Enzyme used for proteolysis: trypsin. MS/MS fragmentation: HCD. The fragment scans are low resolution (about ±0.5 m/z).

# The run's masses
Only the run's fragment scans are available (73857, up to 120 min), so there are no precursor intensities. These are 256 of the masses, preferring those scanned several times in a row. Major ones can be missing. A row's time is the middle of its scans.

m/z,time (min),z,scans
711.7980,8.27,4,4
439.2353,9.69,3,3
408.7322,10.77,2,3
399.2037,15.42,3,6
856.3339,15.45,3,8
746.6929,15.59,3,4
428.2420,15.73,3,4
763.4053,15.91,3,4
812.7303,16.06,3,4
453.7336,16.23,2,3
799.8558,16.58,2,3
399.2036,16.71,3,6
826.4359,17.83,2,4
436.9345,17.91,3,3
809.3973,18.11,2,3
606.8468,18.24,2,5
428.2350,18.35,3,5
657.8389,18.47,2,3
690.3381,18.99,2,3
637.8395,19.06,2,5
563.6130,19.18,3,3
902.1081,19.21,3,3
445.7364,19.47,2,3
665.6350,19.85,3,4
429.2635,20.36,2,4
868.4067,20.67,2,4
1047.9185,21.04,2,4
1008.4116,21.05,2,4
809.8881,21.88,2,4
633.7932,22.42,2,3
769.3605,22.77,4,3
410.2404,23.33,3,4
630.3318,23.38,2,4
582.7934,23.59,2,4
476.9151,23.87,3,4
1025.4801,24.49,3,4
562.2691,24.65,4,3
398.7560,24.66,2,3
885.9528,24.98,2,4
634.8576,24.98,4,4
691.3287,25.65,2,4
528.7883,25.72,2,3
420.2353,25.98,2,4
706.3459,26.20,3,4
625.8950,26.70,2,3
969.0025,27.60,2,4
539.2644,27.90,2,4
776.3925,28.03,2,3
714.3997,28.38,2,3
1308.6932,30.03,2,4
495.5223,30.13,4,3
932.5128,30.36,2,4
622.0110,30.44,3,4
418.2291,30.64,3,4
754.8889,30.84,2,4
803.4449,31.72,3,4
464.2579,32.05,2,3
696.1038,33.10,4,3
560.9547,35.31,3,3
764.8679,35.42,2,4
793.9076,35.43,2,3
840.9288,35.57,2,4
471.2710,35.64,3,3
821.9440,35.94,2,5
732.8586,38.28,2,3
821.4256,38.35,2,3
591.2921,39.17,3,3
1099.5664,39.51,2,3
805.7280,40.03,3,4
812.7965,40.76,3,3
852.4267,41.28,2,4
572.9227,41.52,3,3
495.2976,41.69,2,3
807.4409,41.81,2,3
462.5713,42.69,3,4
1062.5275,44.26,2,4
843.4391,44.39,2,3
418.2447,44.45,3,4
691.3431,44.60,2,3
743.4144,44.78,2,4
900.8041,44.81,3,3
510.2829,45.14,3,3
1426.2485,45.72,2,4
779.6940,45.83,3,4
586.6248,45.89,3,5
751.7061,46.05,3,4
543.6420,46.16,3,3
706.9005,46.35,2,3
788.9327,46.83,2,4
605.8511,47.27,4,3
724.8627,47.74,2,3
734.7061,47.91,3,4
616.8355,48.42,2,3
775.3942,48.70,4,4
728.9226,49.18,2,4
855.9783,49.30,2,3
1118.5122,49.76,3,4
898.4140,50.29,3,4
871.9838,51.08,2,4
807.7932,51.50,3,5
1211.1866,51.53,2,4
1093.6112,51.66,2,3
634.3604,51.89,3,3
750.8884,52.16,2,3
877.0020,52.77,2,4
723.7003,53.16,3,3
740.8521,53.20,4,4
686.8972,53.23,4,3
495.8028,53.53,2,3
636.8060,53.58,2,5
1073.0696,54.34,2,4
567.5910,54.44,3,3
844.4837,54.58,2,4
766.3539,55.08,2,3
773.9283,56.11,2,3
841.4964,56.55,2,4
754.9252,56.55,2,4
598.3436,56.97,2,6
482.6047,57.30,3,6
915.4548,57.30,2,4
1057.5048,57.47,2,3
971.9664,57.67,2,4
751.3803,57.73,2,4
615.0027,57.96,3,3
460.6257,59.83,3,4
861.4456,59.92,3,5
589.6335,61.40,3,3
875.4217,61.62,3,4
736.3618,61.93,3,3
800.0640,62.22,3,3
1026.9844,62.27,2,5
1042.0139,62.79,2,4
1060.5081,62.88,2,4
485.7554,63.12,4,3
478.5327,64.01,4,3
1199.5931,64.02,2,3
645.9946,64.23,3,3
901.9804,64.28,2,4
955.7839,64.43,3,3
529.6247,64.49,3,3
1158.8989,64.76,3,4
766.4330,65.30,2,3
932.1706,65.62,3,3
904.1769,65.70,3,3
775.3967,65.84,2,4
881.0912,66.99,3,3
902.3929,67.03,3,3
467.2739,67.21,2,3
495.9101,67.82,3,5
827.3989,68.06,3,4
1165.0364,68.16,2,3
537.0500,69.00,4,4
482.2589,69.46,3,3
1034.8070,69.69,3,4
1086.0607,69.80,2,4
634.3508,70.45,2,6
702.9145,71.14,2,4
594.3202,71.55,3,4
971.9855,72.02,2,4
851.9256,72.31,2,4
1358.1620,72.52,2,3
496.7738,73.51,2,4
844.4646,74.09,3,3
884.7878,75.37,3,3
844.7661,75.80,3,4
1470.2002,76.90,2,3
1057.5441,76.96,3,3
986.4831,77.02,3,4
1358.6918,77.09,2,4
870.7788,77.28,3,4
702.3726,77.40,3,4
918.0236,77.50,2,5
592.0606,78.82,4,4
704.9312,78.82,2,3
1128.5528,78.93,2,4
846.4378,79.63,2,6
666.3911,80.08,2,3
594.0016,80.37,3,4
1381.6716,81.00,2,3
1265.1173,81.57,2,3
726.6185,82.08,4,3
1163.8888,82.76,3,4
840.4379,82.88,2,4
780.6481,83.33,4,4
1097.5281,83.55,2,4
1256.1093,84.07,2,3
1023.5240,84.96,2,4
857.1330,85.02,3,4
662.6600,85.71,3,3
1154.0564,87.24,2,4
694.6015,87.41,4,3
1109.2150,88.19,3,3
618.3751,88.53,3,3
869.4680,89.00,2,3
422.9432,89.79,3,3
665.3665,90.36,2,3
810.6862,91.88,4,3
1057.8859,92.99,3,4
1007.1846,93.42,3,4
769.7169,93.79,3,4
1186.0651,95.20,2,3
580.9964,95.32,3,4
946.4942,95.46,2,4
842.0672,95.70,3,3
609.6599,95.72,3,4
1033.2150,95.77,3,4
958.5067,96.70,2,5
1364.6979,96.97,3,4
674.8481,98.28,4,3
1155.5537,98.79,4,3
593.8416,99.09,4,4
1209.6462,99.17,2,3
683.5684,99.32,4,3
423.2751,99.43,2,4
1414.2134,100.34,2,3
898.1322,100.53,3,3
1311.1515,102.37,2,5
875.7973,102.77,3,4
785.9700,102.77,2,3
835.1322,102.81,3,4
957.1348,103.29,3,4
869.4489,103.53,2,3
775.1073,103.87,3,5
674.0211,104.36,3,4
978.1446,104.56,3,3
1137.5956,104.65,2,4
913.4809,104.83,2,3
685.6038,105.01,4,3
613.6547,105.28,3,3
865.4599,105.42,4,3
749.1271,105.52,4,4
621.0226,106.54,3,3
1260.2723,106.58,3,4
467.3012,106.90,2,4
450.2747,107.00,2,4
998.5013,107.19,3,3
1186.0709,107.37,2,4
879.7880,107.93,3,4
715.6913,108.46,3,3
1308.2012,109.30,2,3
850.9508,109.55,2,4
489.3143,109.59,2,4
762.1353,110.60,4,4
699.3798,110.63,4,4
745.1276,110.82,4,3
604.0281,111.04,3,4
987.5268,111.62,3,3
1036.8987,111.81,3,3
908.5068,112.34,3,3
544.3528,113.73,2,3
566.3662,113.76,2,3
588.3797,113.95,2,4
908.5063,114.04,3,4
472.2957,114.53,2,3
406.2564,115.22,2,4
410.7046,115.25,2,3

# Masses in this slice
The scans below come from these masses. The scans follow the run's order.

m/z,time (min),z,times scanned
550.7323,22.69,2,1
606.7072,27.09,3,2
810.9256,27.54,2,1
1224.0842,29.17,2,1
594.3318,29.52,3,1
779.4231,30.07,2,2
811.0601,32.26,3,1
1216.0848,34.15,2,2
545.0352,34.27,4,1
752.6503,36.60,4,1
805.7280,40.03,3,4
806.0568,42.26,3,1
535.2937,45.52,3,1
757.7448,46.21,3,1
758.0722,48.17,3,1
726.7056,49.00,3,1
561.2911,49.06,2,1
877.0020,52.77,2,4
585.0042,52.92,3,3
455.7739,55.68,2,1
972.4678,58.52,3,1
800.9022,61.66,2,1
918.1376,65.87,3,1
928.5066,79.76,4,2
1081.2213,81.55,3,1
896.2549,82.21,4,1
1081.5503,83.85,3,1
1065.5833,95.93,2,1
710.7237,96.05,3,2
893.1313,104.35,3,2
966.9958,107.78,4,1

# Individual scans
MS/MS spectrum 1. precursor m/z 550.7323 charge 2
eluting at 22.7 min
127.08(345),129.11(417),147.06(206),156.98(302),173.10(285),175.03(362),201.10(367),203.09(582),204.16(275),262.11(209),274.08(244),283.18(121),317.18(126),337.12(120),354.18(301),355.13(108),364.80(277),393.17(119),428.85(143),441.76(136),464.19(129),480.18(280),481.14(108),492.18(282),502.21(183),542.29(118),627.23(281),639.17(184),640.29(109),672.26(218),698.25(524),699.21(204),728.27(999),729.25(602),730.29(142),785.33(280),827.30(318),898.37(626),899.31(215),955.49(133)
ID: SDAEAFSMDK
Confidence: high
Runners-up: n/a
Fragment annotation: 898.37: y8 | 203.09: b2 | 698.25: y6 | 129.11: y1-H2O | 175.03: a2 | 827.30: y7 | 627.23: y5 | 480.18: y4 | 274.08: b3 | 899.31: y8 13C | 262.11: y2 | 147.06: y1 | 699.21: y6 13C | 393.17: y3 | 481.14: y4 13C

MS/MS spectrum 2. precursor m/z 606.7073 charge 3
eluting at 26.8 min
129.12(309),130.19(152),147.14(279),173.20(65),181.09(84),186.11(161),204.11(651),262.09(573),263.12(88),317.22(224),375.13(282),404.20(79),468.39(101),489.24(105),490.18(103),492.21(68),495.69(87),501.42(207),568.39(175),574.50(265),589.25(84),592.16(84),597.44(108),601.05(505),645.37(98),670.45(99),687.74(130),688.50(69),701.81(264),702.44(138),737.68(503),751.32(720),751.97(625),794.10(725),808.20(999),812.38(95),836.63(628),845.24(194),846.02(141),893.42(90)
ID: SIRVTIHTARPGIVIGK
Confidence: high
Runners-up: n/a
Fragment annotation: 808.20: b15²⁺ | 751.32: b14²⁺ | 204.11: y2 | 836.63: b16²⁺ | 601.05: precursor-H2O³⁺ | 129.12: y1-H2O | 147.14: y1 | 701.81: b13²⁺ | 317.22: y3 | 501.42: b14³⁺ | 568.39: b10²⁺ or y6-H2O | 186.11: y2-H2O | 468.39: b13³⁺ | 670.45: b6 | 645.37: b12²⁺ | 404.20: b7²⁺ | 173.20: a2

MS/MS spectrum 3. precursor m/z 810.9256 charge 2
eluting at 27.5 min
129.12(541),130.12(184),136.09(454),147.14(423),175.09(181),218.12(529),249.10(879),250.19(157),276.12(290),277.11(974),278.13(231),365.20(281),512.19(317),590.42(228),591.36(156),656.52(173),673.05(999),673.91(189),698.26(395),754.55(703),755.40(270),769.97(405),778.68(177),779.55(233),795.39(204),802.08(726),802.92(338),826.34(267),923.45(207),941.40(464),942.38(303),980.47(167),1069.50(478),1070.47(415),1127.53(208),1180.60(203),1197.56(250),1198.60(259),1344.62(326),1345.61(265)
ID: IYFQKDKGEFFAK
Confidence: high
Runners-up: n/a
Fragment annotation: 673.05: y11²⁺ | 277.11: b2 | 249.10: a2 | 802.08: precursor-H2O²⁺ | 754.55: y12²⁺ | 129.12: y1-H2O | 218.12: y2 | 1069.50: y9 | 941.40: y8 | 136.09: immonium Y | 147.14: y1 | 698.26: y6 | 1344.62: y11 | 512.19: y4 | 942.38: y8 13C | 365.20: y3 | 826.34: y7 | 1345.61: y11 13C | 1197.56: y10 | 590.42: y10-H2O²⁺ | 923.45: b7 | 795.39: b6 | 1180.60: y10-NH3 | 980.47: b8

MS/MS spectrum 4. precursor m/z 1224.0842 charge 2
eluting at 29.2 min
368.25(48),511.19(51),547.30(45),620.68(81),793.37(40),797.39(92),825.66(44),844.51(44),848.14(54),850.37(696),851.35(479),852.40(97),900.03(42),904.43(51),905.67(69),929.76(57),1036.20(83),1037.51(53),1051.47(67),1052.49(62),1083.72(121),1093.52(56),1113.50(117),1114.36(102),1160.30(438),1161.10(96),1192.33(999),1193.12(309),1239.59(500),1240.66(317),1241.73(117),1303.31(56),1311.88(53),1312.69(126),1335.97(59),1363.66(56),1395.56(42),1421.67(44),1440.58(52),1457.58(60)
ID: GRPVTM(+15.99)YM(+15.99)PKDQVDSYSLEAK
Confidence: fairly high
Runners-up: n/a
Fragment annotation: 797.39: y7 | 1037.51: a9 | 511.19: b5 | 547.30: y5 | 793.37: a7

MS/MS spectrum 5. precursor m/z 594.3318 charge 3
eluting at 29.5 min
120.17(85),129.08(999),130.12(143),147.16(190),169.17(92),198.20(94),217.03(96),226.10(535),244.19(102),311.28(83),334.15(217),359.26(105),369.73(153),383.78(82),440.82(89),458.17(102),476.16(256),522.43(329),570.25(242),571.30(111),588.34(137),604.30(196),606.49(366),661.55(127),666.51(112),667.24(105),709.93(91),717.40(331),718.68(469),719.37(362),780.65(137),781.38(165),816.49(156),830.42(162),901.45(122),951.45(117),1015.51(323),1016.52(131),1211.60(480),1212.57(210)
ID: TDKPQPVNALLKEAEK
Confidence: high
Runners-up: n/a
Fragment annotation: 129.08: y1-H2O | 1211.60: y11 | 718.68: y13²⁺ | 606.49: y11²⁺ | 717.40: y6 | 522.43: y14³⁺ | 1015.51: y9 | 476.16: y4 | 570.25: b5 | 334.15: b6²⁺ | 1212.57: y11 13C | 604.30: y5 | 147.16: y1 | 830.42: y7 | 588.34: precursor-H2O³⁺ | 1016.52: y9 13C | 661.55: y12-H2O²⁺ | 901.45: y8 | 951.45: b9 | 571.30: b5 13C | 667.24: b6 | 359.26: y6²⁺ | 458.17: y4-H2O | 217.03: b2 | 440.82: b8²⁺ | 383.78: b7²⁺

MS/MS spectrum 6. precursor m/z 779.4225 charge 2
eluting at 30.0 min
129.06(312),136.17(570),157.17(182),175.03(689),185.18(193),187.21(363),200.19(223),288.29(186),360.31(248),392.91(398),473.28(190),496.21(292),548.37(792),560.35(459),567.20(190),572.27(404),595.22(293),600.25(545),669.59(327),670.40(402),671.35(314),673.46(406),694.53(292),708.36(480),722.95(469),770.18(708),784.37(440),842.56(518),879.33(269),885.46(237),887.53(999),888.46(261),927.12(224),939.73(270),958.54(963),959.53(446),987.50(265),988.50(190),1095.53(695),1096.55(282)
ID: LGYEHADVLSLGKR
Confidence: high
Runners-up: n/a
Fragment annotation: 887.53: y8 | 958.54: y9 | 548.37: y10²⁺ | 770.18: precursor-H2O²⁺ | 1095.53: y10 | 175.03: y1 | 136.17: immonium Y | 600.25: b5 | 722.95: y13²⁺ | 560.35: y5 | 959.53: y9 13C | 673.46: y6 | 572.27: a5 | 694.53: y12²⁺ | 1096.55: y10 13C | 888.46: y8 13C | 360.31: y3 | 885.46: b8 | 473.28: y4 | 157.17: y1-H2O

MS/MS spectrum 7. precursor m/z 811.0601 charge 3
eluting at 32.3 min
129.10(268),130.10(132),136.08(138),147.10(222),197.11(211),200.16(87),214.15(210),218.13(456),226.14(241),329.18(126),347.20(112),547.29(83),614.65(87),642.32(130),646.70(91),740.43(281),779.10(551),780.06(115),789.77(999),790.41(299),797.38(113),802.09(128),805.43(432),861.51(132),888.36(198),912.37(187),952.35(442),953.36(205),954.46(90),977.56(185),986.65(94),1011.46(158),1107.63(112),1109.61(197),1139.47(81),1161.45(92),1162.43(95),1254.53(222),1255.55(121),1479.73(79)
ID: GRPVTMYM(+15.99)PKDQVDSYSLEAK
Confidence: high
Runners-up: n/a
Fragment annotation: 218.13: y2 | 952.35: b8 | 805.43: b7 | 740.43: y13²⁺ | 129.10: y1-H2O | 1254.53: y11 | 147.10: y1 | 197.11: b2-NH3 | 214.15: b2 | 953.36: b8 13C | 1109.61: y19²⁺ | 912.37: y8 | 977.56: b17-H2O²⁺ | 1011.46: y9 | 136.08: immonium Y | 861.51: b15²⁺ | 642.32: b6 | 329.18: y3-H2O | 1255.55: y11 13C | 797.38: y7 | 347.20: y3 | 1107.63: b19²⁺ | 986.65: b17²⁺ | 646.70: b11²⁺ | 200.16: y2-H2O | 547.29: y5 | 1139.47: y10 | 1479.73: y13

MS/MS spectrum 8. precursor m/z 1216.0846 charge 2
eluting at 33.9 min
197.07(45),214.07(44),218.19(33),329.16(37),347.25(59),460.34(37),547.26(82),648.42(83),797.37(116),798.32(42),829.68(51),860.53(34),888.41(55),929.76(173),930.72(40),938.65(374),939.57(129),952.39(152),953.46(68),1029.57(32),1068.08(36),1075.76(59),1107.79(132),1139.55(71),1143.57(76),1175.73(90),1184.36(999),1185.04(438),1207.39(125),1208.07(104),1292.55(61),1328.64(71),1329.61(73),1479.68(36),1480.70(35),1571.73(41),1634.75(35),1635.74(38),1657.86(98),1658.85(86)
ID: GRPVTM(+15.99)YMPKDQVDSYSLEAK
Confidence: low
Runners-up: GRPVTMYM(+15.99)PKDQVDSYSLEAK, low
The peaks do not settle the modification site.
Fragment annotation, assuming the first: 952.39: b8 | 1107.79: b19²⁺ | 1207.39: precursor-H2O²⁺ | 797.37: y7 | 1208.07: precursor-NH3²⁺ | 547.26: y5 | 1139.55: y10 | 953.46: b8 13C | 1292.55: b11 | 347.25: y3 | 197.07: b2-NH3 | 214.07: b2 | 798.32: y7 13C | 1635.74: b14 13C | 329.16: y3-H2O | 460.34: y4 | 1479.68: y13 | 1480.70: y13 13C | 1634.75: b14 | 218.19: y2

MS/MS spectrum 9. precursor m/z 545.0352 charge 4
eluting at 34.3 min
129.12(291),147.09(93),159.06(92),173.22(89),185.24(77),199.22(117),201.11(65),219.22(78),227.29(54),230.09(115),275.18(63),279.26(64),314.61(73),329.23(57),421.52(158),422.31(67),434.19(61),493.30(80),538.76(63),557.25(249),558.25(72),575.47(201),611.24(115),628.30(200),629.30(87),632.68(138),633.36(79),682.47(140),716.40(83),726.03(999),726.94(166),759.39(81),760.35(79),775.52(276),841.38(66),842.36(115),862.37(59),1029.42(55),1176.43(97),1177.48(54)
ID: TQVNNAVSVDEK(+42.01)DIEAFKK
Confidence: medium
Runners-up: n/a
Fragment annotation: 726.03: y12²⁺ | 129.12: y1-H2O | 775.52: y13²⁺ | 557.25: b5 | 575.47: y9²⁺ | 628.30: b6 | 682.47: y11²⁺ | 632.68: y10²⁺ | 230.09: b2 | 611.24: b6-NH3 | 147.09: y1 | 629.30: b6 13C | 493.30: y4 | 314.61: b6²⁺ | 558.25: b5 13C | 279.26: b5²⁺ | 275.18: y2 | 329.23: b3 | 1029.42: y18-H2O²⁺

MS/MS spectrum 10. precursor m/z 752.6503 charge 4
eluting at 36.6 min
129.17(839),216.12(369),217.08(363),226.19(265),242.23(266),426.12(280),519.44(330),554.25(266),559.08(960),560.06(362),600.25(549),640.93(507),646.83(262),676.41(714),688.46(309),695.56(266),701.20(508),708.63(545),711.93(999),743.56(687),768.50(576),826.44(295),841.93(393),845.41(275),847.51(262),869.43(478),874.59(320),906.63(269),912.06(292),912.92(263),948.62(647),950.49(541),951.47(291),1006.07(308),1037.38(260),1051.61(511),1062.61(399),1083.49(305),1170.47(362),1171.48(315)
ID: GSQQLQLKPGESAFIAANESPVTVKGHGR at M+1
Confidence: fairly high
Runners-up: n/a
Fragment annotation: 711.93: y14²⁺ | 676.41: y20³⁺ or y13²⁺ | 768.50: y15²⁺ | 950.49: y9 | 640.93: y12²⁺ | 1062.61: y21²⁺ | 841.93: y16²⁺ | 519.44: b10²⁺ or y10²⁺ | 912.06: b18-H2O²⁺ or y18-H2O²⁺ | 951.47: y9 13C | 426.12: y4 | 554.25: y5 | 1037.38: b10 or y10

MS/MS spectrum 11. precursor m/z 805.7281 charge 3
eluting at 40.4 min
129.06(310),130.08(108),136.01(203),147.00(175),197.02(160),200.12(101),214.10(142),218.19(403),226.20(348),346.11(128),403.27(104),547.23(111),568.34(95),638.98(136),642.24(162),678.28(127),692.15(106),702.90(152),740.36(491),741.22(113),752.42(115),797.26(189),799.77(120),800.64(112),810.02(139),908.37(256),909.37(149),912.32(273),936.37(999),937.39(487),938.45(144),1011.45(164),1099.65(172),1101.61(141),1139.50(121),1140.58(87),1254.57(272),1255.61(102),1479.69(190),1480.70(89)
Against scan 7, this peptide measures about 16.00 Da lighter. The peaks in common include that scan's y5, y7, y8, y9, y10, y11, y13 and y13²⁺. Moved by the same mass, divided by the ion's charge: that scan's b8 to 936.37, b11²⁺ to 638.98, b19²⁺ to 1099.65, y19²⁺ to 1101.61.
ID: GRPVTMYMPKDQVDSYSLEAK
Confidence: high
Runners-up: n/a
Fragment annotation: 936.37: b8 | 740.36: y13²⁺ | 937.39: b8 13C | 218.19: y2 | 129.06: y1-H2O | 912.32: y8 | 1254.57: y11 | 908.37: a8 | 136.01: immonium Y | 1479.69: y13 | 797.26: y7 | 147.00: y1 | 1099.65: b19²⁺ | 1011.45: y9 | 642.24: b6 | 197.02: b2-NH3 | 702.90: b12²⁺ | 214.10: b2 | 1101.61: y19²⁺ | 810.02: b14²⁺ | 638.98: b11²⁺ | 1139.50: y10 | 799.77: precursor-H2O³⁺ | 752.42: b13²⁺ | 547.23: y5 | 692.15: y12²⁺ | 403.27: b7²⁺ | 1255.61: y11 13C | 200.12: y2-H2O | 1480.70: y13 13C | 1140.58: y10 13C

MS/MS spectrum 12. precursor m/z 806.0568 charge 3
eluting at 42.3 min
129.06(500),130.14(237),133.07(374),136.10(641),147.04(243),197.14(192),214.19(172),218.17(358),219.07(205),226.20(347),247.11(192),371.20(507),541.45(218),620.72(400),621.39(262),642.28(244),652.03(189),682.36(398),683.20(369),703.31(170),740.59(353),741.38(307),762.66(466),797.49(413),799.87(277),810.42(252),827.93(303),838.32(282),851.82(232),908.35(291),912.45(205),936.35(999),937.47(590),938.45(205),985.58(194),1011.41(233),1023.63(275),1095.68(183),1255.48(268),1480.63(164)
Compared with scan 11, this peptide measures about 0.99 Da heavier. Shared peaks include scan 11's b12²⁺, b14²⁺, y1, y2, y7, y8, y9 and y13²⁺.
ID: GRPVTMYMPKDQ(+0.98)VDSYSLEAK
Confidence: fairly high
Runners-up: n/a
Fragment annotation: 936.35: b8 | 136.10: immonium Y | 937.47: b8 13C | 129.06: y1-H2O | 797.49: y7 | 218.17: y2 | 740.59: y13²⁺ | 908.35: a8 | 1255.48: y11 | 810.42: b14²⁺ | 642.28: b6 | 147.04: y1 | 1011.41: y9 | 912.45: y8 | 247.11: b5-H2O²⁺ | 214.19: b2 | 703.31: b12²⁺ | 1480.63: y13

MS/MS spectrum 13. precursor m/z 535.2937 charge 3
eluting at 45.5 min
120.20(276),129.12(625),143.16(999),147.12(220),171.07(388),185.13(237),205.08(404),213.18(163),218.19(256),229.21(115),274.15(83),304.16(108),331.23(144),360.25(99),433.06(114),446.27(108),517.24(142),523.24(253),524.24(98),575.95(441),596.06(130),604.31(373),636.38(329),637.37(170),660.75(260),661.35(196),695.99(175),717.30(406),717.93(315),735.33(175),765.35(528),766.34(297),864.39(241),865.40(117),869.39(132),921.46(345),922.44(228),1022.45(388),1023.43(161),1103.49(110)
ID: GLLGIKGTEMSADIAK
Confidence: high
Runners-up: n/a
Fragment annotation: 143.16: a2 | 129.12: y1-H2O | 575.95: y11²⁺ | 717.30: y14²⁺ | 171.07: b2 | 1022.45: y10 | 604.31: y6 | 660.75: y13²⁺ | 218.19: y2 | 864.39: y8 | 147.12: y1 | 735.33: y7 | 1023.43: y10 13C | 331.23: y3 | 517.24: y5 | 869.39: b9 | 865.40: y8 13C | 433.06: y8²⁺ | 446.27: y4

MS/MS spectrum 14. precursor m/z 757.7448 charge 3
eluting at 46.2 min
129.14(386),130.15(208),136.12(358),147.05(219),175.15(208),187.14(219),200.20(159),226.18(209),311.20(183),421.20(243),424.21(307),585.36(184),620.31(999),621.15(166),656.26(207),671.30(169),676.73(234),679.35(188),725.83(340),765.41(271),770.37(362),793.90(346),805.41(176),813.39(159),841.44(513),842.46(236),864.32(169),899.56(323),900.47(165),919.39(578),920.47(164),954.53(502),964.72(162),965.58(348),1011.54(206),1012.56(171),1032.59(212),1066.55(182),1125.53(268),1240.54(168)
ID: RLTTIANALGNNINGQPVNYK
Confidence: high
Runners-up: n/a
Fragment annotation: 620.31: y5 | 919.39: y8 | 841.44: b8 | 954.53: b9 | 129.14: a1 or y1-H2O | 770.37: b7 | 136.12: immonium Y | 424.21: y3 | 1125.53: b11 | 421.20: b8²⁺ | 842.46: b8 13C | 676.73: b13²⁺ | 147.05: y1 | 1032.59: y9 | 656.26: b6 | 1011.54: b10 | 585.36: b5 | 805.41: y7 | 621.15: y5 13C | 920.47: y8 13C

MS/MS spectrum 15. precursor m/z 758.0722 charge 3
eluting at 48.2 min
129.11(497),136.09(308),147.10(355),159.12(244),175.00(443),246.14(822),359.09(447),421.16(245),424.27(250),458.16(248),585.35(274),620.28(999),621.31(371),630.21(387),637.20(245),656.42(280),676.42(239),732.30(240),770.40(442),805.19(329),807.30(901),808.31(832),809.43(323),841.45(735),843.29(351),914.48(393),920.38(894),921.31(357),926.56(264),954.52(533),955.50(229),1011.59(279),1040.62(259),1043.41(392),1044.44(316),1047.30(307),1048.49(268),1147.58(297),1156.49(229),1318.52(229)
Compared with scan 14, this peptide measures about 0.98 Da heavier. Recurring here: that scan's b8, b8²⁺, b9, b10, y1, y3, y5 and y7.
ID: RLTTIANALGNNIN(+0.98)GQPVNYK
Confidence: medium
Runners-up: RLTTIANALGNNINGQPVN(+0.98)YK, very low
The peaks do not settle the modification site.
Fragment annotation, assuming the first: 620.28: y5 | 920.38: y8 | 841.45: b8 | 954.52: b9 | 129.11: a1 | 770.40: b7 | 621.31: y5 13C | 921.31: y8 13C | 147.10: y1 | 805.19: y7 | 136.09: immonium Y | 1147.58: y10 | 656.42: b6 | 1011.59: b10 | 585.35: b5 | 926.56: a9 | 424.27: y3 | 421.16: b8²⁺ | 955.50: b9 13C | 1318.52: y12

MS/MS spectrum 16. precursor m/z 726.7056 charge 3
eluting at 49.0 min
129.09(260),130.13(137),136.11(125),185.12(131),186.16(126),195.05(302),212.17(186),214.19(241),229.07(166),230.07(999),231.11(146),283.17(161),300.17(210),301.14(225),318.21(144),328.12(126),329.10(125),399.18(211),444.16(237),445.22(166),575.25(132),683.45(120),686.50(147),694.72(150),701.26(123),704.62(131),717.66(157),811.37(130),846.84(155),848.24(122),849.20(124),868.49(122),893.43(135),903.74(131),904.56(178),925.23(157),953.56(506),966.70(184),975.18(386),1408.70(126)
ID: TQVNNAVSVDEKDIEAFK(+43.01)K
Confidence: very low
Runners-up: n/a
Fragment annotation: 230.07: b2 | 975.18: y17²⁺ | 129.09: y1-H2O | 301.14: a3 or y2-NH3 | 300.17: y2-H2O | 212.17: b2-H2O | 318.21: y2 | 893.43: y7 | 811.37: y14²⁺ | 701.26: b13²⁺ | 868.49: y15²⁺

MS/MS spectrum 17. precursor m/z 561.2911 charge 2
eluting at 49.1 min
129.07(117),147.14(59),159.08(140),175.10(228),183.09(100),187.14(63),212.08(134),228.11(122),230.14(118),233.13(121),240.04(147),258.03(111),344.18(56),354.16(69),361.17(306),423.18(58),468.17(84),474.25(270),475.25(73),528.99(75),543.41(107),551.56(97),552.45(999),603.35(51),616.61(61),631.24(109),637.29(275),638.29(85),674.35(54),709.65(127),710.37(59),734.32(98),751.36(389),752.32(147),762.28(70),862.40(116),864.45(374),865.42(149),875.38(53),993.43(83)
ID: QELNYLWR
Confidence: high
Runners-up: n/a
Fragment annotation: 552.45: precursor-H2O²⁺ | 751.36: y5 | 864.45: y6 | 361.17: y2 | 637.29: y4 | 474.25: y3 | 175.10: y1 | 865.42: y6 13C | 752.32: y5 13C | 240.04: b2-H2O | 159.08: immonium W | 230.14: a2 | 258.03: b2 | 631.24: b5-NH3 | 734.32: y5-NH3 | 638.29: y4 13C | 468.17: b4-NH3 | 993.43: y7 | 475.25: y3 13C | 354.16: b3-NH3 | 344.18: y2-NH3

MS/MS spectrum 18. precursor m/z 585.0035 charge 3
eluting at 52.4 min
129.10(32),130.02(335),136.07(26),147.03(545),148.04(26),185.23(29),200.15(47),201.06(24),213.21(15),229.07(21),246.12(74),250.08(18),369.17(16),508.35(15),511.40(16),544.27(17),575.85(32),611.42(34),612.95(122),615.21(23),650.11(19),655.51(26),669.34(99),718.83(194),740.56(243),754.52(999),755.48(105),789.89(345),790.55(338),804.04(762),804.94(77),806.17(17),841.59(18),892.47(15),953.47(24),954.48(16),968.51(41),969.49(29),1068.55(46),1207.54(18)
ID: VIRLEVNEDRIVAVQ
Confidence: high
Runners-up: n/a
Fragment annotation: 754.52: b13²⁺ | 804.04: b14²⁺ | 147.03: y1 | 130.02: y1-NH3 | 718.83: b12²⁺ | 612.95: b10²⁺ | 669.34: b11²⁺ | 246.12: y2 | 1068.55: b9 | 611.42: b5 | 129.10: y1-H2O | 953.47: b8 | 229.07: y2-NH3 | 954.48: b8 13C | 213.21: b2

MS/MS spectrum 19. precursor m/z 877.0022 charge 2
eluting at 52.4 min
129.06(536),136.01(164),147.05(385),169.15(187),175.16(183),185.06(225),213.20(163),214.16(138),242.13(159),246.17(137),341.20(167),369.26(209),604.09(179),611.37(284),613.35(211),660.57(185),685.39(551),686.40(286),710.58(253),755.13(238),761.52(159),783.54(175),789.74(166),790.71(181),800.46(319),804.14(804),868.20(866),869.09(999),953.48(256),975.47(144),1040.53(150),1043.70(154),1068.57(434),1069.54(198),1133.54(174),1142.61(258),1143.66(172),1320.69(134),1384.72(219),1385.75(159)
Same neutral mass as scan 18, in a different charge state and at about the same time. Shared peaks include scan 18's b2, b5, b8, b9, b14²⁺, y1 and y2.
ID: VIRLEVNEDRIVAVQ
Confidence: high
Runners-up: n/a
Fragment annotation: 868.20: precursor-H2O²⁺ | 804.14: b14²⁺ | 685.39: y6 | 129.06: y1-H2O | 1068.57: b9 | 147.05: y1 | 800.46: y7 | 686.40: y6 13C | 611.37: b5 | 1142.61: y10 | 953.48: b8 | 710.58: b6 | 185.06: a2 | 1384.72: y12 | 369.26: b3 | 1069.54: b9 13C | 1143.66: y10 13C | 341.20: a3 | 213.20: b2 | 1385.75: y12 13C | 1043.70: y9 | 1040.53: a9 | 246.17: y2 | 1320.69: b11-NH3

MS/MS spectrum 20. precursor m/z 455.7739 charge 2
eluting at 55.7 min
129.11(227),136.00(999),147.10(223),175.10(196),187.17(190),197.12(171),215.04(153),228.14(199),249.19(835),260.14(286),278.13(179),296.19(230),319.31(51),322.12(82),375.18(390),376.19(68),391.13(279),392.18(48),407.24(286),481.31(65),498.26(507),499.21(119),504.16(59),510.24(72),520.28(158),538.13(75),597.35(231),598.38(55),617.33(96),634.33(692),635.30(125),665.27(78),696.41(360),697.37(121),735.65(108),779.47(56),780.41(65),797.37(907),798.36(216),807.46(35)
ID: LYNLFLK
Confidence: high
Runners-up: n/a
Fragment annotation: 136.00: immonium Y | 797.37: y6 | 249.19: a2 | 634.33: y5 | 260.14: y2 | 407.24: y3 | 391.13: b3 | 129.11: y1-H2O | 147.10: y1 | 798.36: y6 13C | 520.28: y4 | 635.30: y5 13C | 617.33: y5-NH3 | 780.41: y6-NH3 | 504.16: b4 | 779.47: y6-H2O | 392.18: b3 13C

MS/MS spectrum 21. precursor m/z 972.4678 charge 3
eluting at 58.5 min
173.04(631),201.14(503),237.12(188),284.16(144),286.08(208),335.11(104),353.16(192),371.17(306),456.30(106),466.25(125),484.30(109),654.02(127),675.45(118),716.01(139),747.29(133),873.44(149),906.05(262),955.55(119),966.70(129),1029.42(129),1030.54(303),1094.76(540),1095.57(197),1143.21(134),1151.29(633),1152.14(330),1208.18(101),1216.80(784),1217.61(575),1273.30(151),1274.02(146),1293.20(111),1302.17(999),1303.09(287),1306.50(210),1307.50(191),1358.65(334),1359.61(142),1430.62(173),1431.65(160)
ID: SIIGLMIESNIHEGN(+0.98)QSSEQPRSEMK
Confidence: low
Runners-up: SIIGLMIESN(+0.98)IHEGNQSSEQPRSEMK, very low; SIIGLMIESNIHEGNQSSEQ(+0.98)PRSEMK, very low; SIIGLMIESNIHEGNQ(+0.98)SSEQPRSEMK, very low
The peaks do not settle the modification site.
Fragment annotation, assuming the first: 1216.80: y21²⁺ | 1151.29: y20²⁺ | 173.04: a2 | 1094.76: y19²⁺ | 201.14: b2 | 371.17: b4 | 906.05: y24³⁺ | 1306.50: y11 | 286.08: a3 | 353.16: b4-H2O | 1307.50: y11 13C | 1273.30: y22²⁺ | 747.29: y6 | 966.70: precursor-H2O³⁺ | 654.02: y11²⁺ | 466.25: b5-H2O | 484.30: b5 | 456.30: a5

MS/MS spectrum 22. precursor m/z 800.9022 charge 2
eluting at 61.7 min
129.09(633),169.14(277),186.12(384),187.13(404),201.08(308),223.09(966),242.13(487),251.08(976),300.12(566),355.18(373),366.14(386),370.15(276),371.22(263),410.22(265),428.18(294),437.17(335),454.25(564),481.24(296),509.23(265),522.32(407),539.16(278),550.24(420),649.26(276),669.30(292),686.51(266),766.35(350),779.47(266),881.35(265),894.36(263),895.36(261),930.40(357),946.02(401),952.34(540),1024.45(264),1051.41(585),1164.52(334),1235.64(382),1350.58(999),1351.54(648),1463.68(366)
ID: HLDALVADEDLSRF
Confidence: high
Runners-up: n/a
Fragment annotation: 1350.58: y12 | 251.08: b2 | 223.09: a2 | 1351.54: y12 13C | 1051.41: y9 | 952.34: y8 | 550.24: b5 | 522.32: y4 | 366.14: b3 | 1235.64: y11 | 1463.68: y13 | 766.35: y6 | 437.17: b4 | 1164.52: y10 | 649.26: b6 | 881.35: y7

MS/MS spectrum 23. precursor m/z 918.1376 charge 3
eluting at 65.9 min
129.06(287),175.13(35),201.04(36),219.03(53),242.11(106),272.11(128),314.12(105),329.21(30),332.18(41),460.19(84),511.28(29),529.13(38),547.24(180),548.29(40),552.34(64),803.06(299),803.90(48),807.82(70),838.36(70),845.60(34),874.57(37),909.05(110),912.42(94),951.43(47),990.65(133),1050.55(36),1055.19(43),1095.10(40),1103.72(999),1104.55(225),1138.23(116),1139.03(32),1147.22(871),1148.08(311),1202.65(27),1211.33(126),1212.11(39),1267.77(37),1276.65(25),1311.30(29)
ID: MSLKSPEYPDGRDIIVIGNDITYR
Confidence: high
Runners-up: n/a
Fragment annotation: 1103.72: y19²⁺ | 1147.22: y20²⁺ | 803.06: y14²⁺ | 547.24: b5 | 990.65: y17²⁺ | 1211.33: y21²⁺ | 1138.23: y20-H2O²⁺ | 909.05: y16²⁺ | 314.12: b3-H2O | 912.42: precursor-H2O³⁺ | 460.19: b4 | 838.36: y7 | 807.82: y21³⁺ | 552.34: y4 | 219.03: b2 | 951.43: y8 | 1055.19: y18²⁺ | 332.18: b3 | 548.29: b5 13C | 1267.77: y22²⁺ | 874.57: y23³⁺ | 201.04: b2-H2O | 1050.55: y9 | 175.13: y1 | 845.60: y22³⁺ | 1311.30: y23²⁺ | 1276.65: y11

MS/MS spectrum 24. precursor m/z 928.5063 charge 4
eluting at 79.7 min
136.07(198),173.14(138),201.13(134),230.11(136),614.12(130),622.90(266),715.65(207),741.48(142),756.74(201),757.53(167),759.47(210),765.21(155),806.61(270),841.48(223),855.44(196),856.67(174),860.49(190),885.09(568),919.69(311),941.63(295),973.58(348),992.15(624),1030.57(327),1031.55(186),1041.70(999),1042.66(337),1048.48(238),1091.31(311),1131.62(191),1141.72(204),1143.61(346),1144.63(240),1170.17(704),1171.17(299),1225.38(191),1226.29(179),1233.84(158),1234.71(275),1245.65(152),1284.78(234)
ID: SLFK(+42.01)LQTLGLTQGTVVTISAEGEDEQKAVEHLVK
Confidence: medium
Runners-up: n/a
Fragment annotation: 1041.70: y19²⁺ | 1170.17: y22²⁺ | 992.15: y18²⁺ | 885.09: y16²⁺ | 973.58: b8 | 1143.61: b10 | 1030.57: b9 | 1091.31: y20²⁺ | 941.63: y17²⁺ | 622.90: b11²⁺ | 1144.63: b10 13C | 1284.78: y24²⁺ | 841.48: y15²⁺ | 759.47: b6 | 715.65: b13²⁺ | 1141.72: y21²⁺ | 860.49: b7 | 1031.55: b9 13C | 741.48: b6-H2O or y13²⁺ | 173.14: a2 | 201.13: b2

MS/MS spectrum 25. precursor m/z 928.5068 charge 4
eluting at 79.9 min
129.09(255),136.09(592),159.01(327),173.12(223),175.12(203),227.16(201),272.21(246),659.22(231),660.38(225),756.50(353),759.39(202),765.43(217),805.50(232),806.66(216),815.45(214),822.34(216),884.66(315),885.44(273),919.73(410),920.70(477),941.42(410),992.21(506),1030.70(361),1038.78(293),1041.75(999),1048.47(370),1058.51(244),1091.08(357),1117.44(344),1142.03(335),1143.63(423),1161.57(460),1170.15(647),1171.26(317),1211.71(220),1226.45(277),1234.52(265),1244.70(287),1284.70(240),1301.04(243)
ID: SLFK(+42.05)LQTLGLTQGTVVTISAEGEDEQKAVEHLVK
Confidence: very low
Runners-up: n/a
Fragment annotation: 1041.75: y19²⁺ | 1170.15: y22²⁺ | 992.21: y18²⁺ | 1143.63: b10 | 941.42: y17²⁺ | 1030.70: b9 | 1091.08: y20²⁺ | 1142.03: y21²⁺ | 1244.70: b11 | 1234.52: y23²⁺ | 129.09: y1-H2O | 1284.70: y24²⁺ | 173.12: a2 | 815.45: b15²⁺ | 759.39: b6

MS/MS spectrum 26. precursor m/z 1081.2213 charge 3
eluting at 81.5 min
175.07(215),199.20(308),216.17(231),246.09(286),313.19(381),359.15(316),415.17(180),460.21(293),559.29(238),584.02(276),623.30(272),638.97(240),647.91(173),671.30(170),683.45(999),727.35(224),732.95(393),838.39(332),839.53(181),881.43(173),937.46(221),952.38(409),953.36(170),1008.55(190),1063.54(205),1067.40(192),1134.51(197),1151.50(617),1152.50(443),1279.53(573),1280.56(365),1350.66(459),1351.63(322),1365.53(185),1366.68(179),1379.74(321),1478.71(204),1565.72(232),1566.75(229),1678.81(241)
ID: VVNPSDDPIAASQAVVLSQAQAQNSQYTLAR
Confidence: high
Runners-up: n/a
Fragment annotation: 683.45: b14²⁺ | 1151.50: y10 | 1279.53: y11 | 1350.66: y12 | 1152.50: y10 13C | 952.38: y8 | 732.95: b15²⁺ | 313.19: b3 | 1280.56: y11 13C | 838.39: y7 | 1351.63: y12 13C | 359.15: y3 | 199.20: b2 | 460.21: y4 | 246.09: y2 | 584.02: b12²⁺ | 623.30: y5 | 1678.81: y15 | 1565.72: y14 | 1566.75: y14 13C | 727.35: b7 | 937.46: b9 | 175.07: y1 | 1063.54: y9-NH3 | 1478.71: y13 | 1134.51: y10-NH3 | 1008.55: b10 | 1365.53: b14 | 839.53: y7 13C | 1366.68: b14 13C | 647.91: b13²⁺ | 953.36: y8 13C

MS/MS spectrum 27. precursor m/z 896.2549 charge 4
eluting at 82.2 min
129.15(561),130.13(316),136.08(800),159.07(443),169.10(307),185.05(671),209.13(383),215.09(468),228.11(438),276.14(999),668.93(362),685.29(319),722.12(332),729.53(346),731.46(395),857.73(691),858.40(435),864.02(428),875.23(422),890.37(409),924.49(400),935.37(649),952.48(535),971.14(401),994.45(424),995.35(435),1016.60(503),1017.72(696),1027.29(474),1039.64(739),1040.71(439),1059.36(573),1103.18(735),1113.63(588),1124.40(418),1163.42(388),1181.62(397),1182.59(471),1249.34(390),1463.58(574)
ID: GDTAGTGGKPATLSTGAVVKVPLFVQIGEVIKVDTR
Confidence: fairly high
Runners-up: n/a
Fragment annotation: 276.14: y2 | 1103.18: b34³⁺ | 857.73: y15²⁺ | 935.37: b21²⁺ | 1113.63: b24²⁺ | 1016.60: y9 | 1027.29: y30³⁺ | 875.23: b28³⁺ | 971.14: y17²⁺ | 731.46: y6 | 1163.42: b25²⁺

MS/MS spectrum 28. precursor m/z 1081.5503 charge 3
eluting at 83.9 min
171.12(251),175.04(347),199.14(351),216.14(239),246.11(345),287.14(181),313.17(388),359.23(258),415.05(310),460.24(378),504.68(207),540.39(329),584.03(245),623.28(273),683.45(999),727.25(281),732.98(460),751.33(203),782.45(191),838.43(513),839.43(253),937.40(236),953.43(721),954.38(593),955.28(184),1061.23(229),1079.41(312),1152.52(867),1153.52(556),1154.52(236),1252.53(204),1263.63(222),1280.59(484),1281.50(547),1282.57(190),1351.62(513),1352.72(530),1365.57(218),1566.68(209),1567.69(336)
Compared with scan 26, this peptide measures about 0.99 Da heavier. The peaks in common include scan 26's b14²⁺, b15²⁺, y1, y2, y3, y4, y5 and y7.
ID: VVNPSDDPIAASQAVVLSQAQAQN(+0.98)SQYTLAR
Confidence: fairly high
Runners-up: n/a
Fragment annotation: 683.45: b14²⁺ | 1152.52: y10 | 953.43: y8 | 1352.72: y12 13C | 838.43: y7 | 1351.62: y12 | 1280.59: y11 | 732.98: b15²⁺ | 313.17: b3 | 460.24: y4 | 199.14: b2 | 175.04: y1 | 246.11: y2 | 540.39: b11²⁺ | 1079.41: b11 | 727.25: b7 | 623.28: y5 | 359.23: y3 | 839.43: y7 13C | 171.12: a2 | 584.03: b12²⁺ | 937.40: b9 | 1263.63: y11-NH3 | 1365.57: b14 | 1566.68: y14 | 504.68: b10²⁺ | 751.33: y6 | 782.45: b16²⁺

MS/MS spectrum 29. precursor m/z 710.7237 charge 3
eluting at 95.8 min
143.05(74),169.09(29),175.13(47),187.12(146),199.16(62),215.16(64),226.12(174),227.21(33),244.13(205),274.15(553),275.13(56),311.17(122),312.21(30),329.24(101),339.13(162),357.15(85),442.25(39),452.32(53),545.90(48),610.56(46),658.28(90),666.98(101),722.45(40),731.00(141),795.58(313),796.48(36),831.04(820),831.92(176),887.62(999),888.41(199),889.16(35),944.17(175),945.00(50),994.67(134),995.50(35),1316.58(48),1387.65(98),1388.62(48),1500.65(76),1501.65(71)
ID: AATILAEQLEAFVDLRDVR
Confidence: high
Runners-up: n/a
Fragment annotation: 887.62: y15²⁺ | 831.04: y14²⁺ | 274.15: y2 | 795.58: y13²⁺ | 244.13: b3 | 944.17: y16²⁺ | 226.12: b3-H2O | 339.13: b4-H2O | 731.00: y12²⁺ | 994.67: y17²⁺ | 329.24: a4 | 666.98: y11²⁺ | 658.28: y5 | 357.15: b4 | 143.05: b2 | 452.32: b5-H2O | 545.90: y9²⁺ | 175.13: y1 | 610.56: y10²⁺ | 442.25: a5

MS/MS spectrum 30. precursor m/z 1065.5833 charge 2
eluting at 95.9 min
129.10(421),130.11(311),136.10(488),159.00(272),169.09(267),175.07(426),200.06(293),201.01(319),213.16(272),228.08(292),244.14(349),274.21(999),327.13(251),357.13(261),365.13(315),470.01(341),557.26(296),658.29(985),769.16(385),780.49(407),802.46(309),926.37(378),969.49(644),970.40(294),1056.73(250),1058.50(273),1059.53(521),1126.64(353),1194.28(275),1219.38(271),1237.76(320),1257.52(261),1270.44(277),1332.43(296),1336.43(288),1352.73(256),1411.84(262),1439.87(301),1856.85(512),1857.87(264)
The same neutral mass as scan 29, in a different charge state and at about the same time. Recurring here: scan 29's b3, b4, y1, y2 and y5.
ID: AATILAEQLEAFVDLRDVR
Confidence: fairly high
Runners-up: n/a
Fragment annotation: 274.21: y2 | 658.29: y5 | 1856.85: b17 | 175.07: y1 | 780.49: b8-H2O | 244.14: b3 | 470.01: b5 | 1332.43: y11 | 1219.38: y10 | 1857.87: b17 13C | 357.13: b4 | 1056.73: precursor-H2O²⁺

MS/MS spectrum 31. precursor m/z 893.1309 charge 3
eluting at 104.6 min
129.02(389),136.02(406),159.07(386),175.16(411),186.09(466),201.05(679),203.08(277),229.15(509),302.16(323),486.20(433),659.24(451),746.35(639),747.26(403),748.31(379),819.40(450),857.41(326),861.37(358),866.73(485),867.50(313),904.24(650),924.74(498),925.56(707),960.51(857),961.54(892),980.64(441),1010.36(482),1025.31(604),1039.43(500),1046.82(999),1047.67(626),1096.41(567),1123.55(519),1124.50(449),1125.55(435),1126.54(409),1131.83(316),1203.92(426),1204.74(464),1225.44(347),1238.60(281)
ID: AMVQGITQN(+0.98)NAQIVFEALMSNLRK
Confidence: low
Runners-up: AMVQGITQ(+0.98)NNAQIVFEALMSNLRK, very low; AMVQGITQNN(+0.98)AQIVFEALMSNLRK, very low; AMVQGITQNNAQ(+0.98)IVFEALMSNLRK, very low
The peaks do not settle the modification site.
Fragment annotation, assuming the first: 1096.41: y19²⁺ | 1039.43: y18²⁺ | 175.16: a2 | 129.02: y1-H2O | 861.37: y7 | 302.16: b3 | 1131.83: b21²⁺ | 1238.60: y22²⁺ | 203.08: b2

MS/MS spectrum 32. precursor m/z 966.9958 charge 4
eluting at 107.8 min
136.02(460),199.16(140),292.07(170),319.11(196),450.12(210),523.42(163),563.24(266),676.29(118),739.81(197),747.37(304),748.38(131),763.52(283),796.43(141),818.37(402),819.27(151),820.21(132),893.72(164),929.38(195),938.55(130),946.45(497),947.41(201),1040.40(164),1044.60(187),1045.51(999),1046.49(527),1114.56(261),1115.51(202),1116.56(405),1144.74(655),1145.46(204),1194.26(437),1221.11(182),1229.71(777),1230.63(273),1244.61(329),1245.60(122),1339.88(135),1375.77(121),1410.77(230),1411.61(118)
ID: LLQDFFNGRDLNKSINPDEAVAYGAAVQAAILMGDK
Confidence: fairly high
Runners-up: n/a
Fragment annotation: 1045.51: y10 | 1229.71: b22²⁺ | 1144.74: b20²⁺ | 1046.49: y10 13C | 946.45: y9 | 136.02: immonium Y | 1194.26: b21²⁺ | 1116.56: y11 | 818.37: y8 | 1244.61: y13 | 747.37: y7 | 763.52: b20³⁺ | 563.24: y5 | 1410.77: b26²⁺ | 450.12: y4 | 947.41: y9 13C | 739.81: y15²⁺ or b19³⁺ | 319.11: y3 | 929.38: y9-NH3 or b16-H2O²⁺ | 1044.60: b18²⁺ | 1221.11: b22-NH3²⁺ or b22-H2O²⁺ | 1040.40: b29³⁺ | 893.72: b24³⁺ | 523.42: y10²⁺ | 819.27: y8 13C | 796.43: b21³⁺ | 199.16: a2 | 1339.88: b24²⁺ | 748.38: y7 13C | 938.55: b16²⁺ or y19-NH3²⁺ | 1245.60: y13 13C | 676.29: y6

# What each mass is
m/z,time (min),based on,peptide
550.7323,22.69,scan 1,SDAEAFSMDK
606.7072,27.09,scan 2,SIRVTIHTARPGIVIGK
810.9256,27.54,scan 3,IYFQKDKGEFFAK
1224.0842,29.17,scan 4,GRPVTM(+15.99)YM(+15.99)PKDQVDSYSLEAK
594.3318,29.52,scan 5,TDKPQPVNALLKEAEK
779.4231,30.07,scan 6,LGYEHADVLSLGKR
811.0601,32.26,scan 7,GRPVTMYM(+15.99)PKDQVDSYSLEAK
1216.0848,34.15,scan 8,GRPVTM(+15.99)YMPKDQVDSYSLEAK (site uncertain)
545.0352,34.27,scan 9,TQVNNAVSVDEK(+42.01)DIEAFKK (uncertain)
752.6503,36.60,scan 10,GSQQLQLKPGESAFIAANESPVTVKGHGR at M+1
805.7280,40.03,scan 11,GRPVTMYMPKDQVDSYSLEAK
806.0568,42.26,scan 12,GRPVTMYMPKDQ(+0.98)VDSYSLEAK
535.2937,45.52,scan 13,GLLGIKGTEMSADIAK
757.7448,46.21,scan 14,RLTTIANALGNNINGQPVNYK
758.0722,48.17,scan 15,RLTTIANALGNNIN(+0.98)GQPVNYK (uncertain)
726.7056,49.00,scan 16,TQVNNAVSVDEKDIEAFK(+43.01)K (only a guess)
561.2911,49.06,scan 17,QELNYLWR
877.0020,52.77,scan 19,VIRLEVNEDRIVAVQ
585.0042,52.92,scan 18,VIRLEVNEDRIVAVQ
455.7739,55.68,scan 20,LYNLFLK
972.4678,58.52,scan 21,SIIGLMIESNIHEGN(+0.98)QSSEQPRSEMK (site uncertain)
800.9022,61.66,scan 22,HLDALVADEDLSRF
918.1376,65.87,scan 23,MSLKSPEYPDGRDIIVIGNDITYR
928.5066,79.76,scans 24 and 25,SLFK(+42.01)LQTLGLTQGTVVTISAEGEDEQKAVEHLVK (uncertain)
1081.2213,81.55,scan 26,VVNPSDDPIAASQAVVLSQAQAQNSQYTLAR
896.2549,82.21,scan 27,GDTAGTGGKPATLSTGAVVKVPLFVQIGEVIKVDTR
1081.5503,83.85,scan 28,VVNPSDDPIAASQAVVLSQAQAQN(+0.98)SQYTLAR
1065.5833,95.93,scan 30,AATILAEQLEAFVDLRDVR
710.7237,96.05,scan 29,AATILAEQLEAFVDLRDVR
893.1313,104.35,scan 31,AMVQGITQN(+0.98)NAQIVFEALMSNLRK (site uncertain)
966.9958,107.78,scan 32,LLQDFFNGRDLNKSINPDEAVAYGAAVQAAILMGDK